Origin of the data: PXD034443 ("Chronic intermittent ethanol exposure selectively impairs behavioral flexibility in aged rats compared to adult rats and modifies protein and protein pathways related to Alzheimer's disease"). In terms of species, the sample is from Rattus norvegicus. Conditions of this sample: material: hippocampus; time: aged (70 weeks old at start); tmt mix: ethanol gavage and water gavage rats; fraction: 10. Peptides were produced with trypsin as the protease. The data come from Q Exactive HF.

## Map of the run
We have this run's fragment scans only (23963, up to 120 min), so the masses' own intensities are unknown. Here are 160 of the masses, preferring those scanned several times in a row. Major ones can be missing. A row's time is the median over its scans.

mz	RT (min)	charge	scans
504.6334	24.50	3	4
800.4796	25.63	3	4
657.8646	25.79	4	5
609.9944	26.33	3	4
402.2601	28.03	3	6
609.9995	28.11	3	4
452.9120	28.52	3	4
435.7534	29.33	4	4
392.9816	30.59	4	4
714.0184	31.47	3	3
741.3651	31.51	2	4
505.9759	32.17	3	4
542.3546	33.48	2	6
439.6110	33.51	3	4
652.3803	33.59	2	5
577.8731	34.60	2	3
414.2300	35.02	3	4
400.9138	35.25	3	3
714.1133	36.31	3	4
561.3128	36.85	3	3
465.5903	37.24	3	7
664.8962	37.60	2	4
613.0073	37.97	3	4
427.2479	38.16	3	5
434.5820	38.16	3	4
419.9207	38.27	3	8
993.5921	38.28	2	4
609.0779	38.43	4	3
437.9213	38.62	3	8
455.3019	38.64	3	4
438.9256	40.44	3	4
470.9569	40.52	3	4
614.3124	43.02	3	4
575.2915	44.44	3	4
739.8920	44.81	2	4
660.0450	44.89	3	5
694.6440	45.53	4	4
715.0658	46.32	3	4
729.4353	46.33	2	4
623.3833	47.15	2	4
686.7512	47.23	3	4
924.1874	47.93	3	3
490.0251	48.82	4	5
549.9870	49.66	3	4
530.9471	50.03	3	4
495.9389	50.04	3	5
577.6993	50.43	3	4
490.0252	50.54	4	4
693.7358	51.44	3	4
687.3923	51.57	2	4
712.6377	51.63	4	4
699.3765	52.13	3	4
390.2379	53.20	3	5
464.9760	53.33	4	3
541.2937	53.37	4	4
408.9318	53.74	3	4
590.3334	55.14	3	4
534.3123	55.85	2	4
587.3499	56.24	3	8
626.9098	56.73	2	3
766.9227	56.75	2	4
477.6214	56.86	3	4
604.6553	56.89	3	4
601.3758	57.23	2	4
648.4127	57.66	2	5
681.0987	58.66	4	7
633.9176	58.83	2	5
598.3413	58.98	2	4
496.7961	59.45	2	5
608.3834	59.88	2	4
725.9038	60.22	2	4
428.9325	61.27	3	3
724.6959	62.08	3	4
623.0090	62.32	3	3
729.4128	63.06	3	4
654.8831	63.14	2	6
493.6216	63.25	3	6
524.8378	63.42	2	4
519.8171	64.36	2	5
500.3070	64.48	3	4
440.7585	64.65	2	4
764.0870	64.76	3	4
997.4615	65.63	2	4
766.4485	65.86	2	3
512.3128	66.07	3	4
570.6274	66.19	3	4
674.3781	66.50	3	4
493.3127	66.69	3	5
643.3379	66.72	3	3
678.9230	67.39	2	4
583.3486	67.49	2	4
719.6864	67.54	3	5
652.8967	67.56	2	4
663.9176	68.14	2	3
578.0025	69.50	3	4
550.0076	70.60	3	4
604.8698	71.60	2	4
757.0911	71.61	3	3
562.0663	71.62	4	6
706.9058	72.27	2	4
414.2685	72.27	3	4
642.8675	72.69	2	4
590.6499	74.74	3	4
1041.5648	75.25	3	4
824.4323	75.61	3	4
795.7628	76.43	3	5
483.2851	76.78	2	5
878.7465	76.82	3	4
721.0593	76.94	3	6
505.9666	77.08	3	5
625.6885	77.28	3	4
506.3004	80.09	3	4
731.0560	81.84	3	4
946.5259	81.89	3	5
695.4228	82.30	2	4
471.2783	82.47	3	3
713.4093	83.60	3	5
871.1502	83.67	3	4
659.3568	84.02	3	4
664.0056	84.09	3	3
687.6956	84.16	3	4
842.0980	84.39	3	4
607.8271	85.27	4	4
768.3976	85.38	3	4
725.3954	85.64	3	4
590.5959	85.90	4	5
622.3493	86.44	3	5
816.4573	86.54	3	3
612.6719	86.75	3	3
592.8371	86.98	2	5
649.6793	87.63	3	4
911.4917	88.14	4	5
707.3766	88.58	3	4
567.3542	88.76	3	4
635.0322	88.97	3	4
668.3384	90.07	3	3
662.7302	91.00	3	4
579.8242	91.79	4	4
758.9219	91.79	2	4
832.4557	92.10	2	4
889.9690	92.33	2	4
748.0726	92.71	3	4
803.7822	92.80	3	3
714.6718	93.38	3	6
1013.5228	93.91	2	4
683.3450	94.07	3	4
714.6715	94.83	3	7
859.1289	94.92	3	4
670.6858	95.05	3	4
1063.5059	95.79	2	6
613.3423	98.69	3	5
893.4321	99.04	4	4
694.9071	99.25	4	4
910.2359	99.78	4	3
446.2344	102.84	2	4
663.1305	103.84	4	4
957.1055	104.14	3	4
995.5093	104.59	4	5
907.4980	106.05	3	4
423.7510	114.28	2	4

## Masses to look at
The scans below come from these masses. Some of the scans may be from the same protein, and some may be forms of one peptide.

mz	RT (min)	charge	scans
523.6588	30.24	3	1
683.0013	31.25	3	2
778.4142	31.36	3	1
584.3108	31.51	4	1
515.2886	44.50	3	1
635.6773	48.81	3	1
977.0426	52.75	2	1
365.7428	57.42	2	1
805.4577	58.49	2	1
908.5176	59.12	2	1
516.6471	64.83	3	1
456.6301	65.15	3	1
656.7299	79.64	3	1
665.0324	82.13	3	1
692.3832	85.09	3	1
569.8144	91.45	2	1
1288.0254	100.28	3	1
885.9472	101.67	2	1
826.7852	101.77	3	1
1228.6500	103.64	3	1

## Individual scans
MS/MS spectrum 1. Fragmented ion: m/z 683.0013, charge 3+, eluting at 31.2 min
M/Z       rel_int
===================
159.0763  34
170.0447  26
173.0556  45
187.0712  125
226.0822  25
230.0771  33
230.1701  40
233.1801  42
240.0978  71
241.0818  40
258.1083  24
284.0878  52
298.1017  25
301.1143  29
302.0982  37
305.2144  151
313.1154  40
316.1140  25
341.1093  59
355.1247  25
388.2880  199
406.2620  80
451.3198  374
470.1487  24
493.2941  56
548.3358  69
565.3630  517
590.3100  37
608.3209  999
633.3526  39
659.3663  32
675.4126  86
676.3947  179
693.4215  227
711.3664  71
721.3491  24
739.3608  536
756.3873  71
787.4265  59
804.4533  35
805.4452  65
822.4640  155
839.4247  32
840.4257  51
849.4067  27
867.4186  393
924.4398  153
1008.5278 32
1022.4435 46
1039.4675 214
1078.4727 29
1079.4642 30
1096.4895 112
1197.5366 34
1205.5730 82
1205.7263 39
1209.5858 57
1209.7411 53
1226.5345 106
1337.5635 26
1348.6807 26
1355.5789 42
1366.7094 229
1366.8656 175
Ion assignments:
451.3198 → y1
565.3630 → y2
693.4215 → y3
822.4640 → y4
1008.5278 → y6
406.2620 → b1
493.2941 → b2
608.3209 → b3
739.3608 → b4
867.4186 → b5
924.4398 → b6
1039.4675 → b7
1096.4895 → b8
548.3358 → y2-NH3
675.4126 → y3-H2O
676.3947 → y3-NH3
804.4533 → y4-H2O
805.4452 → y4-NH3
590.3100 → b3-H2O
721.3491 → b4-H2O
849.4067 → b5-H2O
1022.4435 → b7-NH3
1078.4727 → b8-H2O
1079.4642 → b8-NH3
711.3664 → a4
839.4247 → a5
159.0763 → internal-GE-CO
173.0556 → internal-GD
187.0712 → internal-GE
230.0771 → internal-GDG
240.0978 → internal-EQ-H2O
258.1083 → internal-EQ
284.0878 → internal-DGE-H2O
298.1017 → internal-GEE-H2O
301.1143 → internal-QGD
302.0982 → internal-DGE
316.1140 → internal-GEE
305.2144 → cleaved tag
Peptide matches: {"(tmtpro)-TSDMQGDGEEQNK(tmtpro)": "99%"}
Protein: 14-3-3 protein epsilon (Ywhae, P62260)

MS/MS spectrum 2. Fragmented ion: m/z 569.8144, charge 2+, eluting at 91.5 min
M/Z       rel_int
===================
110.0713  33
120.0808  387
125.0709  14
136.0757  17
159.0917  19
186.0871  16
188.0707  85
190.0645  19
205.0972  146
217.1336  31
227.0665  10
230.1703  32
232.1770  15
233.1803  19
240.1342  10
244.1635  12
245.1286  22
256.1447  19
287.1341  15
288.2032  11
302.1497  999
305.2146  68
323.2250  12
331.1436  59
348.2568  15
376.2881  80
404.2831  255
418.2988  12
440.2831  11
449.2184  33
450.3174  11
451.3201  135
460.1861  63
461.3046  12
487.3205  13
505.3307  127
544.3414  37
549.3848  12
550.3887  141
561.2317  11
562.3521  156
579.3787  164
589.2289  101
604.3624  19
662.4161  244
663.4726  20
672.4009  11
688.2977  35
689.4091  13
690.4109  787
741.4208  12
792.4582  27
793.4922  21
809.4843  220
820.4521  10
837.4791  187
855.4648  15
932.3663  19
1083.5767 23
Ion assignments:
205.0972 → y1
302.1497 → y2
449.2184 → y3
404.2831 → b1
505.3307 → b2
562.3521 → b3
690.4109 → b4
837.4791 → b5
487.3205 → b2-H2O
544.3414 → b3-H2O
672.4009 → b4-H2O
820.4521 → b5-NH3
376.2881 → a1
662.4161 → a4
809.4843 → a5
186.0871 → internal-GQ
217.1336 → internal-FP-CO
245.1286 → internal-FP
287.1341 → internal-TGQ
120.0808 → imm F
159.0917 → imm W
305.2146 → cleaved tag
Peptide matches: {"(tmtpro)-VTGQFPW": "99%"}
Protein: Sorting and assembly machinery component 50 homolog (Samm50, Q6AXV4)

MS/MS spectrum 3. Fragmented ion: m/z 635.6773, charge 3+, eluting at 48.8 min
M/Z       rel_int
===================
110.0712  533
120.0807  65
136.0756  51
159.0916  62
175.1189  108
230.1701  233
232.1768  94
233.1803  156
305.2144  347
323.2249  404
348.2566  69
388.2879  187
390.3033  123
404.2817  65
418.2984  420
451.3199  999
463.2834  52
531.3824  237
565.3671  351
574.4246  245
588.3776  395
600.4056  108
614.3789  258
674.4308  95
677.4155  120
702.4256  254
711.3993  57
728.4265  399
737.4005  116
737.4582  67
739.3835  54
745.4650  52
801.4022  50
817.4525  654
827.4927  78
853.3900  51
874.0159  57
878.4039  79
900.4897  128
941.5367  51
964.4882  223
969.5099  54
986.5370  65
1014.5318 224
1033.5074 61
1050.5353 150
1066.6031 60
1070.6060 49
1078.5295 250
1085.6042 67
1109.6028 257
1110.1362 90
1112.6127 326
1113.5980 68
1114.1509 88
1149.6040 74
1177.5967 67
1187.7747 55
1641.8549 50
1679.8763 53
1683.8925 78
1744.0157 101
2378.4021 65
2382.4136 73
Ion assignments:
451.3199 → y1
614.3789 → y2
728.4265 → y3
827.4927 → y4
941.5367 → y5
418.2984 → b1
565.3671 → b2
702.4256 → b3
817.4525 → b4
964.4882 → b5
1078.5295 → b6
1177.5967 → b7
711.3993 → y3-NH3
900.4897 → b5-CH4SO
1014.5318 → b6-CH4SO
1113.5980 → b7-CH4SO
390.3033 → a1
674.4308 → a3
1050.5353 → a6
1149.6040 → a7
110.0712 → imm H
120.0807 → imm F
136.0756 → imm Y
305.2144 → cleaved tag
Peptide matches: {"(tmtpro)-IFHDM(ox)NVNYK(tmtpro)": "99%"}
Protein: Glutaredoxin-2, mitochondrial (Glrx2, Q6AXW1)

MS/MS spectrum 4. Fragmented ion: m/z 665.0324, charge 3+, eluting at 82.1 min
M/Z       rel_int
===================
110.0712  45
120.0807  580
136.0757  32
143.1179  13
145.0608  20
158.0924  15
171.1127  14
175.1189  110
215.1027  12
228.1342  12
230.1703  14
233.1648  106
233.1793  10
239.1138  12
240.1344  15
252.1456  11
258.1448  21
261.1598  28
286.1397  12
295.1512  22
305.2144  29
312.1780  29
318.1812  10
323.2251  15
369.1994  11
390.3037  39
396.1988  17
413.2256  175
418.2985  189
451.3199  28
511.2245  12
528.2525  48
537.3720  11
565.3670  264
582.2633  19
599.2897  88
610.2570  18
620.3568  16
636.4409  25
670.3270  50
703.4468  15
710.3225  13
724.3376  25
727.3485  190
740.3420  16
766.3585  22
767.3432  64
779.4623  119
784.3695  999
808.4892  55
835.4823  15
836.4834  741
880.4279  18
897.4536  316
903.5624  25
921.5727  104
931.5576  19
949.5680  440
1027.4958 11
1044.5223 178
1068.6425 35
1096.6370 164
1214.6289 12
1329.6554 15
Ion assignments:
175.1189 → y1
312.1780 → y2
413.2256 → y3
528.2525 → y4
599.2897 → y5
670.3270 → y6
727.3485 → y7
784.3695 → y8
897.4536 → y9
1044.5223 → y10
1214.6289 → y12
1329.6554 → y13
418.2985 → b1
565.3670 → b2
779.4623 → b4
836.4834 → b5
949.5680 → b6
1096.6370 → b7
158.0924 → y1-NH3
295.1512 → y2-NH3
396.1988 → y3-NH3
511.2245 → y4-NH3
582.2633 → y5-NH3
710.3225 → y7-NH3
766.3585 → y8-H2O
767.3432 → y8-NH3
880.4279 → y9-NH3
1027.4958 → y10-NH3
931.5576 → b6-H2O
390.3037 → a1
537.3720 → a2
636.4409 → a3
808.4892 → a5
921.5727 → a6
1068.6425 → a7
143.1179 → internal-GI-CO
171.1127 → internal-GI
215.1027 → internal-VN(deam)
228.1342 → internal-IGG
233.1648 → internal-IF-CO
239.1138 → internal-TH
261.1598 → internal-IF
286.1397 → internal-N(deam)GI
318.1812 → internal-GIF
110.0712 → imm H
120.0807 → imm F
305.2144 → cleaved tag
Peptide matches: {"(tmtpro)-IFVN(deam)GIFIGGAADTHR": "99%"}
Protein: Glutaredoxin-2, mitochondrial (Glrx2, Q6AXW1)

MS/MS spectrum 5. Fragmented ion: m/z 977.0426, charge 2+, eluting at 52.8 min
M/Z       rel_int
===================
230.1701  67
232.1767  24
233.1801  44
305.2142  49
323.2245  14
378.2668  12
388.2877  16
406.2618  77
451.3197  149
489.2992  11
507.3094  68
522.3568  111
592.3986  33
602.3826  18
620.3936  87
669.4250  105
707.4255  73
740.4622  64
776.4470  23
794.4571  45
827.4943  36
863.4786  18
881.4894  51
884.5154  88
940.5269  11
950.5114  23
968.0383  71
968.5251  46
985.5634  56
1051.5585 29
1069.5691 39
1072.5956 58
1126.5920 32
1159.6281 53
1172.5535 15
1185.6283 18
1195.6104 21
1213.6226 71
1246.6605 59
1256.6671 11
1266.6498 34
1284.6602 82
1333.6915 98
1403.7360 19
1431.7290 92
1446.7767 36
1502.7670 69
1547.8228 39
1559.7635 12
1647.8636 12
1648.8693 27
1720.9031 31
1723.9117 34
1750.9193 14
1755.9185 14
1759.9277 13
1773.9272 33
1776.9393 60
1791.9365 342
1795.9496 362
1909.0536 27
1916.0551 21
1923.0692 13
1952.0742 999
Ion assignments:
451.3197 → y1
522.3568 → y2
669.4250 → y3
740.4622 → y4
827.4943 → y5
884.5154 → y6
985.5634 → y7
1072.5956 → y8
1159.6281 → y9
1246.6605 → y10
1333.6915 → y11
1446.7767 → y12
1547.8228 → y13
406.2618 → b1
507.3094 → b2
620.3936 → b3
707.4255 → b4
794.4571 → b5
881.4894 → b6
968.5251 → b7
1069.5691 → b8
1126.5920 → b9
1213.6226 → b10
1284.6602 → b11
1431.7290 → b12
1502.7670 → b13
489.2992 → b2-H2O
602.3826 → b3-H2O
776.4470 → b5-H2O
863.4786 → b6-H2O
950.5114 → b7-H2O
1051.5585 → b8-H2O
1195.6104 → b10-H2O
1266.6498 → b11-H2O
378.2668 → a1
592.3986 → a3
940.5269 → a7
1185.6283 → a10
1256.6671 → a11
1403.7360 → a12
968.0383 → parent-H2O++
305.2142 → cleaved tag
Peptide matches: {"(tmtpro)-TTLSSSSTGSAFAK(tmtpro)": "99%"}
Protein: Mitochondrial antiviral-signaling protein (Mavs, Q66HG9)

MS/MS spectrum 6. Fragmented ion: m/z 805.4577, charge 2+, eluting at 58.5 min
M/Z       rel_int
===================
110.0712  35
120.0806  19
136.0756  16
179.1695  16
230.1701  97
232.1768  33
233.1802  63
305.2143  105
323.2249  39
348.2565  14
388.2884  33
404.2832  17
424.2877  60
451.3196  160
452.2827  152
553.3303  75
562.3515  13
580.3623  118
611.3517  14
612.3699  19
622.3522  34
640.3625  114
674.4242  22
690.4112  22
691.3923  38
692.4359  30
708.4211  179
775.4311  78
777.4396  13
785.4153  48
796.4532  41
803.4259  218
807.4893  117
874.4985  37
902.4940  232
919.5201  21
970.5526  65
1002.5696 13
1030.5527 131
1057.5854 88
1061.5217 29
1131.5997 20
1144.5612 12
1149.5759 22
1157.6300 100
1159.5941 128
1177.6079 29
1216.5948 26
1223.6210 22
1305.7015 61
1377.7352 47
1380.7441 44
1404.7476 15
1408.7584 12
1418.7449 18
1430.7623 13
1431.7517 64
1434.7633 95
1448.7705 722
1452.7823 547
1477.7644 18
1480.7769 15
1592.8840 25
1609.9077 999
Ion assignments:
451.3196 → y1
580.3623 → y2
708.4211 → y3
807.4893 → y4
970.5526 → y5
1057.5854 → y6
452.2827 → b1
553.3303 → b2
640.3625 → b3
803.4259 → b4
902.4940 → b5
1030.5527 → b6
1159.5941 → b7
562.3515 → y2-H2O
690.4112 → y3-H2O
691.3923 → y3-NH3
622.3522 → b3-H2O
785.4153 → b4-H2O
424.2877 → a1
612.3699 → a3
775.4311 → a4
874.4985 → a5
1131.5997 → a7
796.4532 → parent-H2O++
1609.9077 → parent
120.0806 → imm F
136.0756 → imm Y
305.2143 → cleaved tag
Peptide matches: {"(tmtpro)-FTSYVQEK(tmtpro)": "99%"}
Protein: Ceramide transfer protein (Cert1, D4ACN6)

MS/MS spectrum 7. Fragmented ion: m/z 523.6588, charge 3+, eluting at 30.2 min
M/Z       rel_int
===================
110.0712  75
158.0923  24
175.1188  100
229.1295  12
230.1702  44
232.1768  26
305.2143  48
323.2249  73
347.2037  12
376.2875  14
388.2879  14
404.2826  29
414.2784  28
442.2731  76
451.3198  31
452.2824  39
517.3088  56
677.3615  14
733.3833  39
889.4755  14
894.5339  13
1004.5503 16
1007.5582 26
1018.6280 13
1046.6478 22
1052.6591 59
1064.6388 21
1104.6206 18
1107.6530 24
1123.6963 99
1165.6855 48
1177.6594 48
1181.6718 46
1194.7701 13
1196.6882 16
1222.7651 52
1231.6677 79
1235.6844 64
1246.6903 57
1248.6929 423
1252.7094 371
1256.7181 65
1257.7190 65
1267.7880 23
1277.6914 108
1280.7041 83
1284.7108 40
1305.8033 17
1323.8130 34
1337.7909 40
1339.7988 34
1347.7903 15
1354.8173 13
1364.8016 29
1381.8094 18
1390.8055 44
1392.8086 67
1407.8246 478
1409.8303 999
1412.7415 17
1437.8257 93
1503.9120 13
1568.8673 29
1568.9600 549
Ion assignments:
175.1188 → y1
347.2037 → y3
517.3088 → y5
733.3833 → y7
1165.6855 → y8
404.2826 → b1
1052.6591 → b4
1123.6963 → b5
1222.7651 → b6
1323.8130 → b7
158.0923 → y1-NH3
229.1295 → y2-NH3
1305.8033 → b7-H2O
376.2875 → a1
1194.7701 → a6
1568.9600 → parent
305.2143 → cleaved tag
Peptide matches: {"(tmtpro)-VK(tmtpro)SEAVTAR": "90%"}
Protein: C-Jun-amino-terminal kinase-interacting protein 3 (Mapk8ip3, E9PSK7)

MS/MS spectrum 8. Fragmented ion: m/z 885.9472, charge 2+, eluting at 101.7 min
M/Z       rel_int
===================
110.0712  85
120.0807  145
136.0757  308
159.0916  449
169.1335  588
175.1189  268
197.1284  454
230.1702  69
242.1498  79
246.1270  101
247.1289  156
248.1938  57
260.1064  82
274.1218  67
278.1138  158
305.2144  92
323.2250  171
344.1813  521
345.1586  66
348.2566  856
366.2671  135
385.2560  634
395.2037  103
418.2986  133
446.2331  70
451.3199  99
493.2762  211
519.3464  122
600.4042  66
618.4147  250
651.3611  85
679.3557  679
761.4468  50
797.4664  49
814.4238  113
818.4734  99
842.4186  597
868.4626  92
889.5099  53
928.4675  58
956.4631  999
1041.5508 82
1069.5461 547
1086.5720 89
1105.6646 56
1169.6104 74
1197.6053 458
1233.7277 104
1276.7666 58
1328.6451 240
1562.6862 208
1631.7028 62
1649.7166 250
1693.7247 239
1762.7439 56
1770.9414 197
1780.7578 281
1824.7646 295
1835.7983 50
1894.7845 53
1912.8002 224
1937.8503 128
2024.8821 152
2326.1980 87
Ion assignments:
247.1289 → y2
344.1813 → y3
493.2762 → b2
679.3557 → b3
842.4186 → b4
956.4631 → b5
1069.5461 → b6
1197.6053 → b7
1328.6451 → b8
651.3611 → a3
814.4238 → a4
928.4675 → a5
1041.5508 → a6
1169.6104 → a7
136.0757 → imm Y
159.0916 → imm W
305.2144 → cleaved tag
Peptide matches: {"(tmtpro)-GMWYNLQMVPVE": "99%"}
Protein: Lysosomal alpha-glucosidase (Gaa, Q6P7A9)

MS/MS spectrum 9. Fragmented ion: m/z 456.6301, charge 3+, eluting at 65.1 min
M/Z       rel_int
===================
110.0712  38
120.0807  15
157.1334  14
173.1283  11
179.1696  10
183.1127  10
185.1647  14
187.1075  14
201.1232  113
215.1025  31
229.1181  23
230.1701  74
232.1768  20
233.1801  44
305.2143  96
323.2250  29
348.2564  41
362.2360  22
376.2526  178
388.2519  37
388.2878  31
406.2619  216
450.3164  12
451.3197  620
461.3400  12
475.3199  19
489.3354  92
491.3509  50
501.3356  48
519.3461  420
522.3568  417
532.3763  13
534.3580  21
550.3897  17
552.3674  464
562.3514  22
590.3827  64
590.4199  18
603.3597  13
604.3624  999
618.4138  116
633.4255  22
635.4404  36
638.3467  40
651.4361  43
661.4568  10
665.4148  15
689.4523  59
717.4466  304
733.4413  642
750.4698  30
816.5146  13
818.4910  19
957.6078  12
Ion assignments:
451.3197 → y1
552.3674 → y2
651.4361 → y3
406.2619 → b1
519.3461 → b2
717.4466 → b4
816.5146 → b5
534.3580 → y2-H2O
633.4255 → y3-H2O
501.3356 → b2-H2O
491.3509 → a2
689.4523 → a4
305.2143 → cleaved tag
Peptide matches: {"(tmtpro)-TIPTVTK(tmtpro)": "50%", "(tmtpro)-AIDLVTK(tmtpro)": "30%"}
More than one peptide fits the precursor and some of the fragments.
Probably co-isolated: (tmtpro)-TLVDIAK(tmtpro)/3 at m/z 456.63, with y2 522.3568, b3 618.4138, y3 635.4404, b4 733.4413, y4 750.4698

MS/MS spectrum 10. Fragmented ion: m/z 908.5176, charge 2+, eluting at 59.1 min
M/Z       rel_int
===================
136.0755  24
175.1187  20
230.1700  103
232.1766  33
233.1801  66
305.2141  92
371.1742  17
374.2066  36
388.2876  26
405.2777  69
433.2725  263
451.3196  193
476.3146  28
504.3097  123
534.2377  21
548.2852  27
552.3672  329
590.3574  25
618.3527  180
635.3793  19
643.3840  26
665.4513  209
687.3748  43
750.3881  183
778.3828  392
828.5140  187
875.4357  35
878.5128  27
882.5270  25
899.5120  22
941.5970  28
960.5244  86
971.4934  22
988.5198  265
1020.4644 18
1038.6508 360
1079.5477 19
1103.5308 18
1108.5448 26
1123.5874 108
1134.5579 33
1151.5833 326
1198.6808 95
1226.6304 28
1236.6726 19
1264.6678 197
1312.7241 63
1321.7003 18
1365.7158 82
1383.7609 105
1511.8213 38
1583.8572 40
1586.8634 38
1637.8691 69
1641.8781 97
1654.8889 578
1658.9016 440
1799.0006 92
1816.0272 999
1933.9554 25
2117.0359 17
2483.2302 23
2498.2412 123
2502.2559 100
Ion assignments:
451.3196 → y1
552.3672 → y2
665.4513 → y3
828.5140 → y4
941.5970 → y5
1038.6508 → y6
1198.6808 → y7
1312.7241 → y8
1383.7609 → y9
433.2725 → b1
504.3097 → b2
618.3527 → b3
778.3828 → b4
875.4357 → b5
988.5198 → b6
1151.5833 → b7
1264.6678 → b8
1365.7158 → b9
971.4934 → b6-NH3
1134.5579 → b7-NH3
405.2777 → a1
476.3146 → a2
590.3574 → a3
750.3881 → a4
960.5244 → a6
1123.5874 → a7
1236.6726 → a8
899.5120 → parent-H2O++
1816.0272 → parent
371.1742 → internal-C(cam)PL
374.2066 → internal-PLY
534.2377 → internal-C(cam)PLY
136.0755 → imm Y
305.2141 → cleaved tag
Peptide matches: {"(tmtpro)-QANC(cam)PLYITK(tmtpro)": "99%"}
Protein: Dihydropyrimidinase-related protein 4 (Dpysl4, Q62951)

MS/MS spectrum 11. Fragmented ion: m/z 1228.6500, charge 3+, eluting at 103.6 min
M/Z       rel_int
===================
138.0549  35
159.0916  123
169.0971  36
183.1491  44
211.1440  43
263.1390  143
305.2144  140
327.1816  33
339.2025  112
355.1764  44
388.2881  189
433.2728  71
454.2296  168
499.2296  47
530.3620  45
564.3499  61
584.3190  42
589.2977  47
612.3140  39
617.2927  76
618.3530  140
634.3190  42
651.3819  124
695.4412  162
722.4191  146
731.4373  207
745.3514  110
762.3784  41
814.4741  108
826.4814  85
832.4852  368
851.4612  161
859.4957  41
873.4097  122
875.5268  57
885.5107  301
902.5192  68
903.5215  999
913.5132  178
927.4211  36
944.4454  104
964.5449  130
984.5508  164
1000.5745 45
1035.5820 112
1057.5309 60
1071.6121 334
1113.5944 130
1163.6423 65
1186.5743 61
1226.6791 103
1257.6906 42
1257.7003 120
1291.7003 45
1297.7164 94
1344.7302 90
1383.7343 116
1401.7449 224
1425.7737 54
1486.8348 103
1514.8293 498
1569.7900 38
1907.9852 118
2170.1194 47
Ion assignments:
263.1390 → y2
695.4412 → y3
826.4814 → y4
913.5132 → y5
984.5508 → y6
1113.5944 → y7
1226.6791 → y8
1297.7164 → y9
1425.7737 → y10
2170.1194 → y16
433.2728 → b1
618.3530 → b3
731.4373 → b4
832.4852 → b5
903.5215 → b6
1000.5745 → b7
1071.6121 → b8
1257.6906 → b9
1344.7302 → b10
1401.7449 → b11
1514.8293 → b12
814.4741 → b5-H2O
885.5107 → b6-H2O
1383.7343 → b11-H2O
875.5268 → a6
1486.8348 → a12
169.0971 → internal-AP
183.1491 → internal-IP-CO
211.1440 → internal-IP
339.2025 → internal-PLQ
355.1764 → internal-PAW
454.2296 → internal-PLQD
499.2296 → internal-PAWSG
530.3620 → internal-K(tmtpro)P
564.3499 → internal-MK(tmtpro)
612.3140 → internal-PAWSGI
617.2927 → internal-PLQDY
651.3819 → internal-SMK(tmtpro)
722.4191 → internal-ASMK(tmtpro)
745.3514 → internal-PLQDYQ
159.0916 → imm W
305.2144 → cleaved tag
Peptide matches: {"(tmtpro)-QGQLTAPAWSGIPLQDYQQALEASMK(tmtpro)PF": "99%"}
Protein: Enoyl-[acyl-carrier-protein] reductase, mitochondrial (Mecr, Q9Z311)

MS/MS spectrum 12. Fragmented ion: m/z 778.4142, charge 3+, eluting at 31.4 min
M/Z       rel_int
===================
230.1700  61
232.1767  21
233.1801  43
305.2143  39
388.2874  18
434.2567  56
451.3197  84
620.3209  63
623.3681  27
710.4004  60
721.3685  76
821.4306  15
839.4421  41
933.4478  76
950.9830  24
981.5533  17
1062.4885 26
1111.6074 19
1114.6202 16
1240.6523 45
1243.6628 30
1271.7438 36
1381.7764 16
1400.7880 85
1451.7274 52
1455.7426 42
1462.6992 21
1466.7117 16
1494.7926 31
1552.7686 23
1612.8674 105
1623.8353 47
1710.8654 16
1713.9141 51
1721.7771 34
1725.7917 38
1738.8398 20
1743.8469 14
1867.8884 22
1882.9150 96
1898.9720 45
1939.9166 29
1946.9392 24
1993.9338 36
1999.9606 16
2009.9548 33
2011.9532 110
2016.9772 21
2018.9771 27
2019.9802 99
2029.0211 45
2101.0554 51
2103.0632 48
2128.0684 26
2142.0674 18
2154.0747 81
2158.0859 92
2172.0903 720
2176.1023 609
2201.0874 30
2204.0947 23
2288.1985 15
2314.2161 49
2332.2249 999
Ion assignments:
451.3197 → y1
623.3681 → y3
710.4004 → y4
839.4421 → y5
1271.7438 → y6
1400.7880 → y7
1612.8674 → y9
1713.9141 → y10
434.2567 → b1
620.3209 → b3
721.3685 → b4
933.4478 → b6
1062.4885 → b7
1494.7926 → b8
1623.8353 → b9
1710.8654 → b10
1882.9150 → b12
821.4306 → y5-H2O
305.2143 → cleaved tag
Peptide matches: {"(tmtpro)-EGETPDEK(tmtpro)ESGDK(tmtpro)": "99%"}
Protein: Hypoxia up-regulated protein 1 (Hyou1, Q63617)

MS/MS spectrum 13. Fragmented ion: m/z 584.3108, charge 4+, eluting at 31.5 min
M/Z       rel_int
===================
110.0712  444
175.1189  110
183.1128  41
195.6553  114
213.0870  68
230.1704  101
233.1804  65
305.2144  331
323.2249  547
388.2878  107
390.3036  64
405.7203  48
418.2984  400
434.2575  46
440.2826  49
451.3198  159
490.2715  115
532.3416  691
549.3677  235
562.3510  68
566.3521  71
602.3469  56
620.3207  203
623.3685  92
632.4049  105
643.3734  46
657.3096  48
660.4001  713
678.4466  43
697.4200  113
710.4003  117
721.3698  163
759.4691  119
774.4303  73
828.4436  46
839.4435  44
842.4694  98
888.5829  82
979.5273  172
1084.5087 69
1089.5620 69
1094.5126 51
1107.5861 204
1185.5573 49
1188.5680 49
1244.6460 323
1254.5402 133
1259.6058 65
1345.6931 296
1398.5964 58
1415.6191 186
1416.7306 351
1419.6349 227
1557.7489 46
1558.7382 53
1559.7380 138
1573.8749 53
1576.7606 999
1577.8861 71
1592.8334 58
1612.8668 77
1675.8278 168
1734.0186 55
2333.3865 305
Ion assignments:
451.3198 → y1
566.3521 → y2
623.3685 → y3
710.4003 → y4
839.4435 → y5
1612.8668 → y9
434.2575 → b1
620.3207 → b3
721.3698 → b4
305.2144 → cleaved tag
Peptide matches: {"(tmtpro)-EGETPDEK(tmtpro)ESGDK(tmtpro) picked at isotope +1": "90%"}
Protein: Hypoxia up-regulated protein 1 (Hyou1, Q63617)

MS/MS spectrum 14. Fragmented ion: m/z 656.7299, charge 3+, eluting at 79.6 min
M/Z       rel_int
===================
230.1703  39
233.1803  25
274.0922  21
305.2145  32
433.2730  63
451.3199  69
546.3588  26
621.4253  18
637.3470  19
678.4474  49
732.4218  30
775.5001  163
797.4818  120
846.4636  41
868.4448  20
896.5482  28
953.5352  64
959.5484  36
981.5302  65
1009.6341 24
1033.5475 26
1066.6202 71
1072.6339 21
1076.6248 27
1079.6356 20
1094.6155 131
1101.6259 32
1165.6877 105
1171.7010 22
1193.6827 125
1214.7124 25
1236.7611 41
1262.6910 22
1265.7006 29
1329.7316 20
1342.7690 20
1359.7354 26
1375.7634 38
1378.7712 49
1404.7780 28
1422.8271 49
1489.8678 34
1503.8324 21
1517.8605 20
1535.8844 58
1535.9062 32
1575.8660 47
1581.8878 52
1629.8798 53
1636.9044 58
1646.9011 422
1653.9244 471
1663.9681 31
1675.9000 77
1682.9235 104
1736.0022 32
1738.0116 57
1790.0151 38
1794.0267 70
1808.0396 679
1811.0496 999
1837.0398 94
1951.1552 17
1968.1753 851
Ion assignments: -
Peptide matches: unknown

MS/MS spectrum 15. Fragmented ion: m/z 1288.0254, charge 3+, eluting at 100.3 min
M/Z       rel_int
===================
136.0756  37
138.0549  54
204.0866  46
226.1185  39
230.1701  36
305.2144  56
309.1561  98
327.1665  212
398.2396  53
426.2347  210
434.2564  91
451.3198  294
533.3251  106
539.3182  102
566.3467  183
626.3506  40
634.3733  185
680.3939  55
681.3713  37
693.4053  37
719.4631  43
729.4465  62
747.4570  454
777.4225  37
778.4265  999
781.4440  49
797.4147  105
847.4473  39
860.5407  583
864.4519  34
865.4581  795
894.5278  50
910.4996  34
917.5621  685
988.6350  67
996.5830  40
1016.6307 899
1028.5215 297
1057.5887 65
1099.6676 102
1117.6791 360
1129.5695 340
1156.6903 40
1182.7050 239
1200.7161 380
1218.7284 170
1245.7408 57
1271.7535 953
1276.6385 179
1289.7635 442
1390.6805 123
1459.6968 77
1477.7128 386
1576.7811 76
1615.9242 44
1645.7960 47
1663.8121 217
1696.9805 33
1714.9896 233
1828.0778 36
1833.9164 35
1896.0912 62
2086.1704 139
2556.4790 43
Ion assignments:
451.3198 → y1
566.3467 → y2
681.3713 → y3
778.4265 → y4
865.4581 → y5
1028.5215 → y6
1129.5695 → y7
1276.6385 → y8
1390.6805 → y9
1477.7128 → y10
1576.7811 → y11
1663.8121 → y12
1833.9164 → y14
434.2564 → b1
533.3251 → b2
634.3733 → b3
747.4570 → b4
860.5407 → b5
917.5621 → b6
1016.6307 → b7
1117.6791 → b8
1218.7284 → b9
1289.7635 → b10
1615.9242 → b13
1714.9896 → b14
1828.0778 → b15
2086.1704 → b18
847.4473 → y5-H2O
1459.6968 → y10-H2O
1645.7960 → y12-H2O
729.4465 → b4-H2O
1099.6676 → b8-H2O
1200.7161 → b9-H2O
1271.7535 → b10-H2O
1696.9805 → b14-H2O
719.4631 → a4
988.6350 → a7
309.1561 → internal-PTQ-H2O
327.1665 → internal-PTQ
426.2347 → internal-PTQV
539.3182 → internal-PTQVL
626.3506 → internal-PTQVLS
136.0756 → imm Y
305.2144 → cleaved tag
Peptide matches: {"(tmtpro)-EVTILGVTTAPTQVLSNGISVSNFTYSPDDK(tmtpro)": "99%"}
Protein: Lysosomal alpha-glucosidase (Gaa, Q6P7A9)

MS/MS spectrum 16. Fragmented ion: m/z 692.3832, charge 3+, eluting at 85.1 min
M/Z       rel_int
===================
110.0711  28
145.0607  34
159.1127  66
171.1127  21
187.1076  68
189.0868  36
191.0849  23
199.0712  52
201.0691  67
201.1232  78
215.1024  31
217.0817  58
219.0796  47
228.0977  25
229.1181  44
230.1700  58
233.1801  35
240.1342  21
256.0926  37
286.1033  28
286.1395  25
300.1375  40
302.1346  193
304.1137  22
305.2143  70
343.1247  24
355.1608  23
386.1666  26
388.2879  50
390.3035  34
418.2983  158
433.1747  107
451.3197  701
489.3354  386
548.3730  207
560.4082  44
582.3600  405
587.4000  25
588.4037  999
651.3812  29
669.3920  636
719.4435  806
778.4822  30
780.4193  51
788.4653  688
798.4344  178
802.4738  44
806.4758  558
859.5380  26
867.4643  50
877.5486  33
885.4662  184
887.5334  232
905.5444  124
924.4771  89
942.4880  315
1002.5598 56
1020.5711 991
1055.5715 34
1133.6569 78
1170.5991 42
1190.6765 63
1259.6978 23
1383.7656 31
Ion assignments:
451.3197 → y1
582.3600 → y2
669.3920 → y3
798.4344 → y4
885.4662 → y5
942.4880 → y6
1055.5715 → y7
1170.5991 → y8
418.2983 → b1
489.3354 → b2
588.4037 → b3
719.4435 → b4
806.4758 → b5
905.5444 → b6
1020.5711 → b7
1133.6569 → b8
1190.6765 → b9
651.3812 → y3-H2O
780.4193 → y4-H2O
867.4643 → y5-H2O
924.4771 → y6-H2O
788.4653 → b5-H2O
887.5334 → b6-H2O
1002.5598 → b7-H2O
1259.6978 → b10-H2O
390.3035 → a1
560.4082 → a3
778.4822 → a5
877.5486 → a6
145.0607 → internal-GS
159.1127 → internal-SV-CO
171.1127 → internal-AV
187.1076 → internal-SV
189.0868 → internal-SE-CO
191.0849 → internal-MS-CO
199.0712 → internal-SE-H2O
201.0691 → internal-MS-H2O
201.1232 → internal-DL-CO
215.1024 → internal-VD
217.0817 → internal-SE
219.0796 → internal-MS
229.1181 → internal-DL
286.1033 → internal-SES-H2O
286.1395 → internal-DLG
302.1346 → internal-SVD
304.1137 → internal-SES
433.1747 → internal-MSVD
305.2143 → cleaved tag
Peptide matches: {"(tmtpro)-LAVMSVDLGSESMK(tmtpro)": "99%"}
Protein: Hypoxia up-regulated protein 1 (Hyou1, Q63617)

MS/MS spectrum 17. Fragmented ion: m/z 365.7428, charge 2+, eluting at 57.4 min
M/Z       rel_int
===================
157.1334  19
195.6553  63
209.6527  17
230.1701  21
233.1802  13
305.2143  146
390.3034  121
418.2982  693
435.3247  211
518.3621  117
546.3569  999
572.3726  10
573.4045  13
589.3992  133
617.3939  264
Ion assignments: -
Peptide matches: none found

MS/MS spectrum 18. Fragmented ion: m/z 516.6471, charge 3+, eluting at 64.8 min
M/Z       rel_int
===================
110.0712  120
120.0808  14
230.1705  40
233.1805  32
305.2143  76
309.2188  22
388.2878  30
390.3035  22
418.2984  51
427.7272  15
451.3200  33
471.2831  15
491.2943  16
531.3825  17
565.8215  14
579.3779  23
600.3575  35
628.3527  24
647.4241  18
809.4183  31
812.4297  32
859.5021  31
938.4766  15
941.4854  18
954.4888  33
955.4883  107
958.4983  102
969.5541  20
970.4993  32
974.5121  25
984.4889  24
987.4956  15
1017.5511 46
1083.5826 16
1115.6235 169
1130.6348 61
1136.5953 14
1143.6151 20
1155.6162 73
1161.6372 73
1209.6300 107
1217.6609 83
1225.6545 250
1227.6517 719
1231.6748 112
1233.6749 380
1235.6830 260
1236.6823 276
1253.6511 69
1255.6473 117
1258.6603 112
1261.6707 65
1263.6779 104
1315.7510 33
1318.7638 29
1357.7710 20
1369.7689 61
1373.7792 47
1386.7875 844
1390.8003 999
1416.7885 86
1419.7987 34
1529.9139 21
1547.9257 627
Ion assignments: -
Peptide matches: unknown

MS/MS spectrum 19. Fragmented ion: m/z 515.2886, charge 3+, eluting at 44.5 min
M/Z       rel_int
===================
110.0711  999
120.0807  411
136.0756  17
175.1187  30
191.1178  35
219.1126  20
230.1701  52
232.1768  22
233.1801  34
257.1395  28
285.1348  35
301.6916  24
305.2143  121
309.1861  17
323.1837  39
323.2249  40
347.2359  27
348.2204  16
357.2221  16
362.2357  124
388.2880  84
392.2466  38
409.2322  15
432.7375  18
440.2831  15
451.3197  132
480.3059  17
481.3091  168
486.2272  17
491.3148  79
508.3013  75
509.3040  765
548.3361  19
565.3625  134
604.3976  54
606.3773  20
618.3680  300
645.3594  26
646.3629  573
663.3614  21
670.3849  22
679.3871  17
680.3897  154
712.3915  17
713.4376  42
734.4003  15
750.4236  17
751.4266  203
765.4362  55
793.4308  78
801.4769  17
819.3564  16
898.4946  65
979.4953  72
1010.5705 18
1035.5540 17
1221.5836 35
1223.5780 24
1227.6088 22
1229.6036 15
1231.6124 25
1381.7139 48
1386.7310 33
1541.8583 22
Ion assignments:
451.3197 → y1
565.3625 → y2
680.3897 → y3
751.4266 → y4
898.4946 → y5
1035.5540 → y6
362.2357 → b1
509.3040 → b2
646.3629 → b3
793.4308 → b4
432.7375 → b5++
979.4953 → b6
548.3361 → y2-NH3
663.3614 → y3-NH3
734.4003 → y4-NH3
481.3091 → a2
618.3680 → a3
765.4362 → a4
191.1178 → internal-FA-CO
219.1126 → internal-FA
257.1395 → internal-FH-CO
285.1348 → internal-FH
110.0711 → imm H
120.0807 → imm F
305.2143 → cleaved tag
Peptide matches: {"(tmtpro)-GFHFADNK(tmtpro)": "99%"}
Protein: Proline-rich coiled-coil 2B (Prrc2b, D3ZZ51)

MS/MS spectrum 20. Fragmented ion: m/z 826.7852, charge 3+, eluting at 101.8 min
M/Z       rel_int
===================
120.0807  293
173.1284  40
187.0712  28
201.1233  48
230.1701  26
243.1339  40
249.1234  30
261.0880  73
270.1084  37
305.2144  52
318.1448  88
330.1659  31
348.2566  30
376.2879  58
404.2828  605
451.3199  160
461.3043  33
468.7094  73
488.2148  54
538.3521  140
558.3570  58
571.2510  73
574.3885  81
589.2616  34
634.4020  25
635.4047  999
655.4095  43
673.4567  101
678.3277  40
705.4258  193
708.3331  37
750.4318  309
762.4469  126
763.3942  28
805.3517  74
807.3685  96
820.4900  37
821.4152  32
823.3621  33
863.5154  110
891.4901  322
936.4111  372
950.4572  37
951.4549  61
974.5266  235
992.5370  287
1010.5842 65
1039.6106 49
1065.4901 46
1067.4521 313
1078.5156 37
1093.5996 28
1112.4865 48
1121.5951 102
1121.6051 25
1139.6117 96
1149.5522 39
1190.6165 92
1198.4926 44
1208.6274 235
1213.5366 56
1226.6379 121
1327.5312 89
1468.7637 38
Ion assignments:
451.3199 → y1
538.3521 → y2
635.4047 → y3
750.4318 → y4
863.5154 → y5
1010.5842 → y6
404.2828 → b1
558.3570 → b3
705.4258 → b4
762.4469 → b5
891.4901 → b6
992.5370 → b7
1139.6117 → b8
1226.6379 → b9
1468.7637 → b11
974.5266 → b7-H2O
1121.5951 → b8-H2O
1208.6274 → b9-H2O
376.2879 → a1
173.1284 → internal-SL-CO
187.0712 → internal-GE
201.1233 → internal-SL
243.1339 → internal-LE
249.1234 → internal-TF
330.1659 → internal-SLE
488.2148 → internal-PGFGE
589.2616 → internal-PGFGET
120.0807 → imm F
305.2144 → cleaved tag
Peptide matches: {"(tmtpro)-VPGFGETFSLEFLDPSK(tmtpro)": "99%"}
Protein: Lysosomal phospholipase A and acyltransferase (Pla2g15, Q675A5)

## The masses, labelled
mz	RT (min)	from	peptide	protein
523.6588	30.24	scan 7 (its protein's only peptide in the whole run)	(tmtpro)-VK(tmtpro)SEAVTAR	Mapk8ip3 (rests on one peptide)
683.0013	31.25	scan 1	(tmtpro)-TSDMQGDGEEQNK(tmtpro)	Ywhae
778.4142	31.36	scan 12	(tmtpro)-EGETPDEK(tmtpro)ESGDK(tmtpro)	Hyou1
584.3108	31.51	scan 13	(tmtpro)-EGETPDEK(tmtpro)ESGDK(tmtpro) picked at isotope +1	Hyou1
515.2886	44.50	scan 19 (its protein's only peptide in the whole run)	(tmtpro)-GFHFADNK(tmtpro)	Prrc2b (rests on one peptide)
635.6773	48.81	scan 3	(tmtpro)-IFHDM(ox)NVNYK(tmtpro)	Glrx2
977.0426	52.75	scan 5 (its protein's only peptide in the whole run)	(tmtpro)-TTLSSSSTGSAFAK(tmtpro)	Mavs (rests on one peptide)
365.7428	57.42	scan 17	no label	-
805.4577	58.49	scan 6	(tmtpro)-FTSYVQEK(tmtpro)	Cert1
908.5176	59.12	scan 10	(tmtpro)-QANC(cam)PLYITK(tmtpro)	Dpysl4
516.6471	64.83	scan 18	no label	-
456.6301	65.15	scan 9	(tmtpro)-TIPTVTK(tmtpro) (uncertain)	-
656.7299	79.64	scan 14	no label	-
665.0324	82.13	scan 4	(tmtpro)-IFVN(deam)GIFIGGAADTHR	Glrx2
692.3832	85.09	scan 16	(tmtpro)-LAVMSVDLGSESMK(tmtpro)	Hyou1
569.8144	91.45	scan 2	(tmtpro)-VTGQFPW	Samm50
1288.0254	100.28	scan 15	(tmtpro)-EVTILGVTTAPTQVLSNGISVSNFTYSPDDK(tmtpro)	Gaa
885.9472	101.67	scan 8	(tmtpro)-GMWYNLQMVPVE	Gaa
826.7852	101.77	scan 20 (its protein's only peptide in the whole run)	(tmtpro)-VPGFGETFSLEFLDPSK(tmtpro)	Pla2g15 (rests on one peptide)
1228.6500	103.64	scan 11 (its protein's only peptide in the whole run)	(tmtpro)-QGQLTAPAWSGIPLQDYQQALEASMK(tmtpro)PF	Mecr (rests on one peptide)

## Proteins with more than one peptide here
- Scans 3 and 4: 2 peptides of Glutaredoxin-2, mitochondrial (Glrx2, Q6AXW1). These scans cover residues 79-88 and 117-132 of its 157 residues.
- Scans 8 and 15: 2 peptides of Lysosomal alpha-glucosidase (Gaa, Q6P7A9). These scans cover residues 770-781 and 904-934 of its 953 residues.
- Scans 12, 13 and 16: 2 peptides of Hypoxia up-regulated protein 1 (Hyou1, Q63617). These scans cover residues 33-46 and 648-660 of its 999 residues.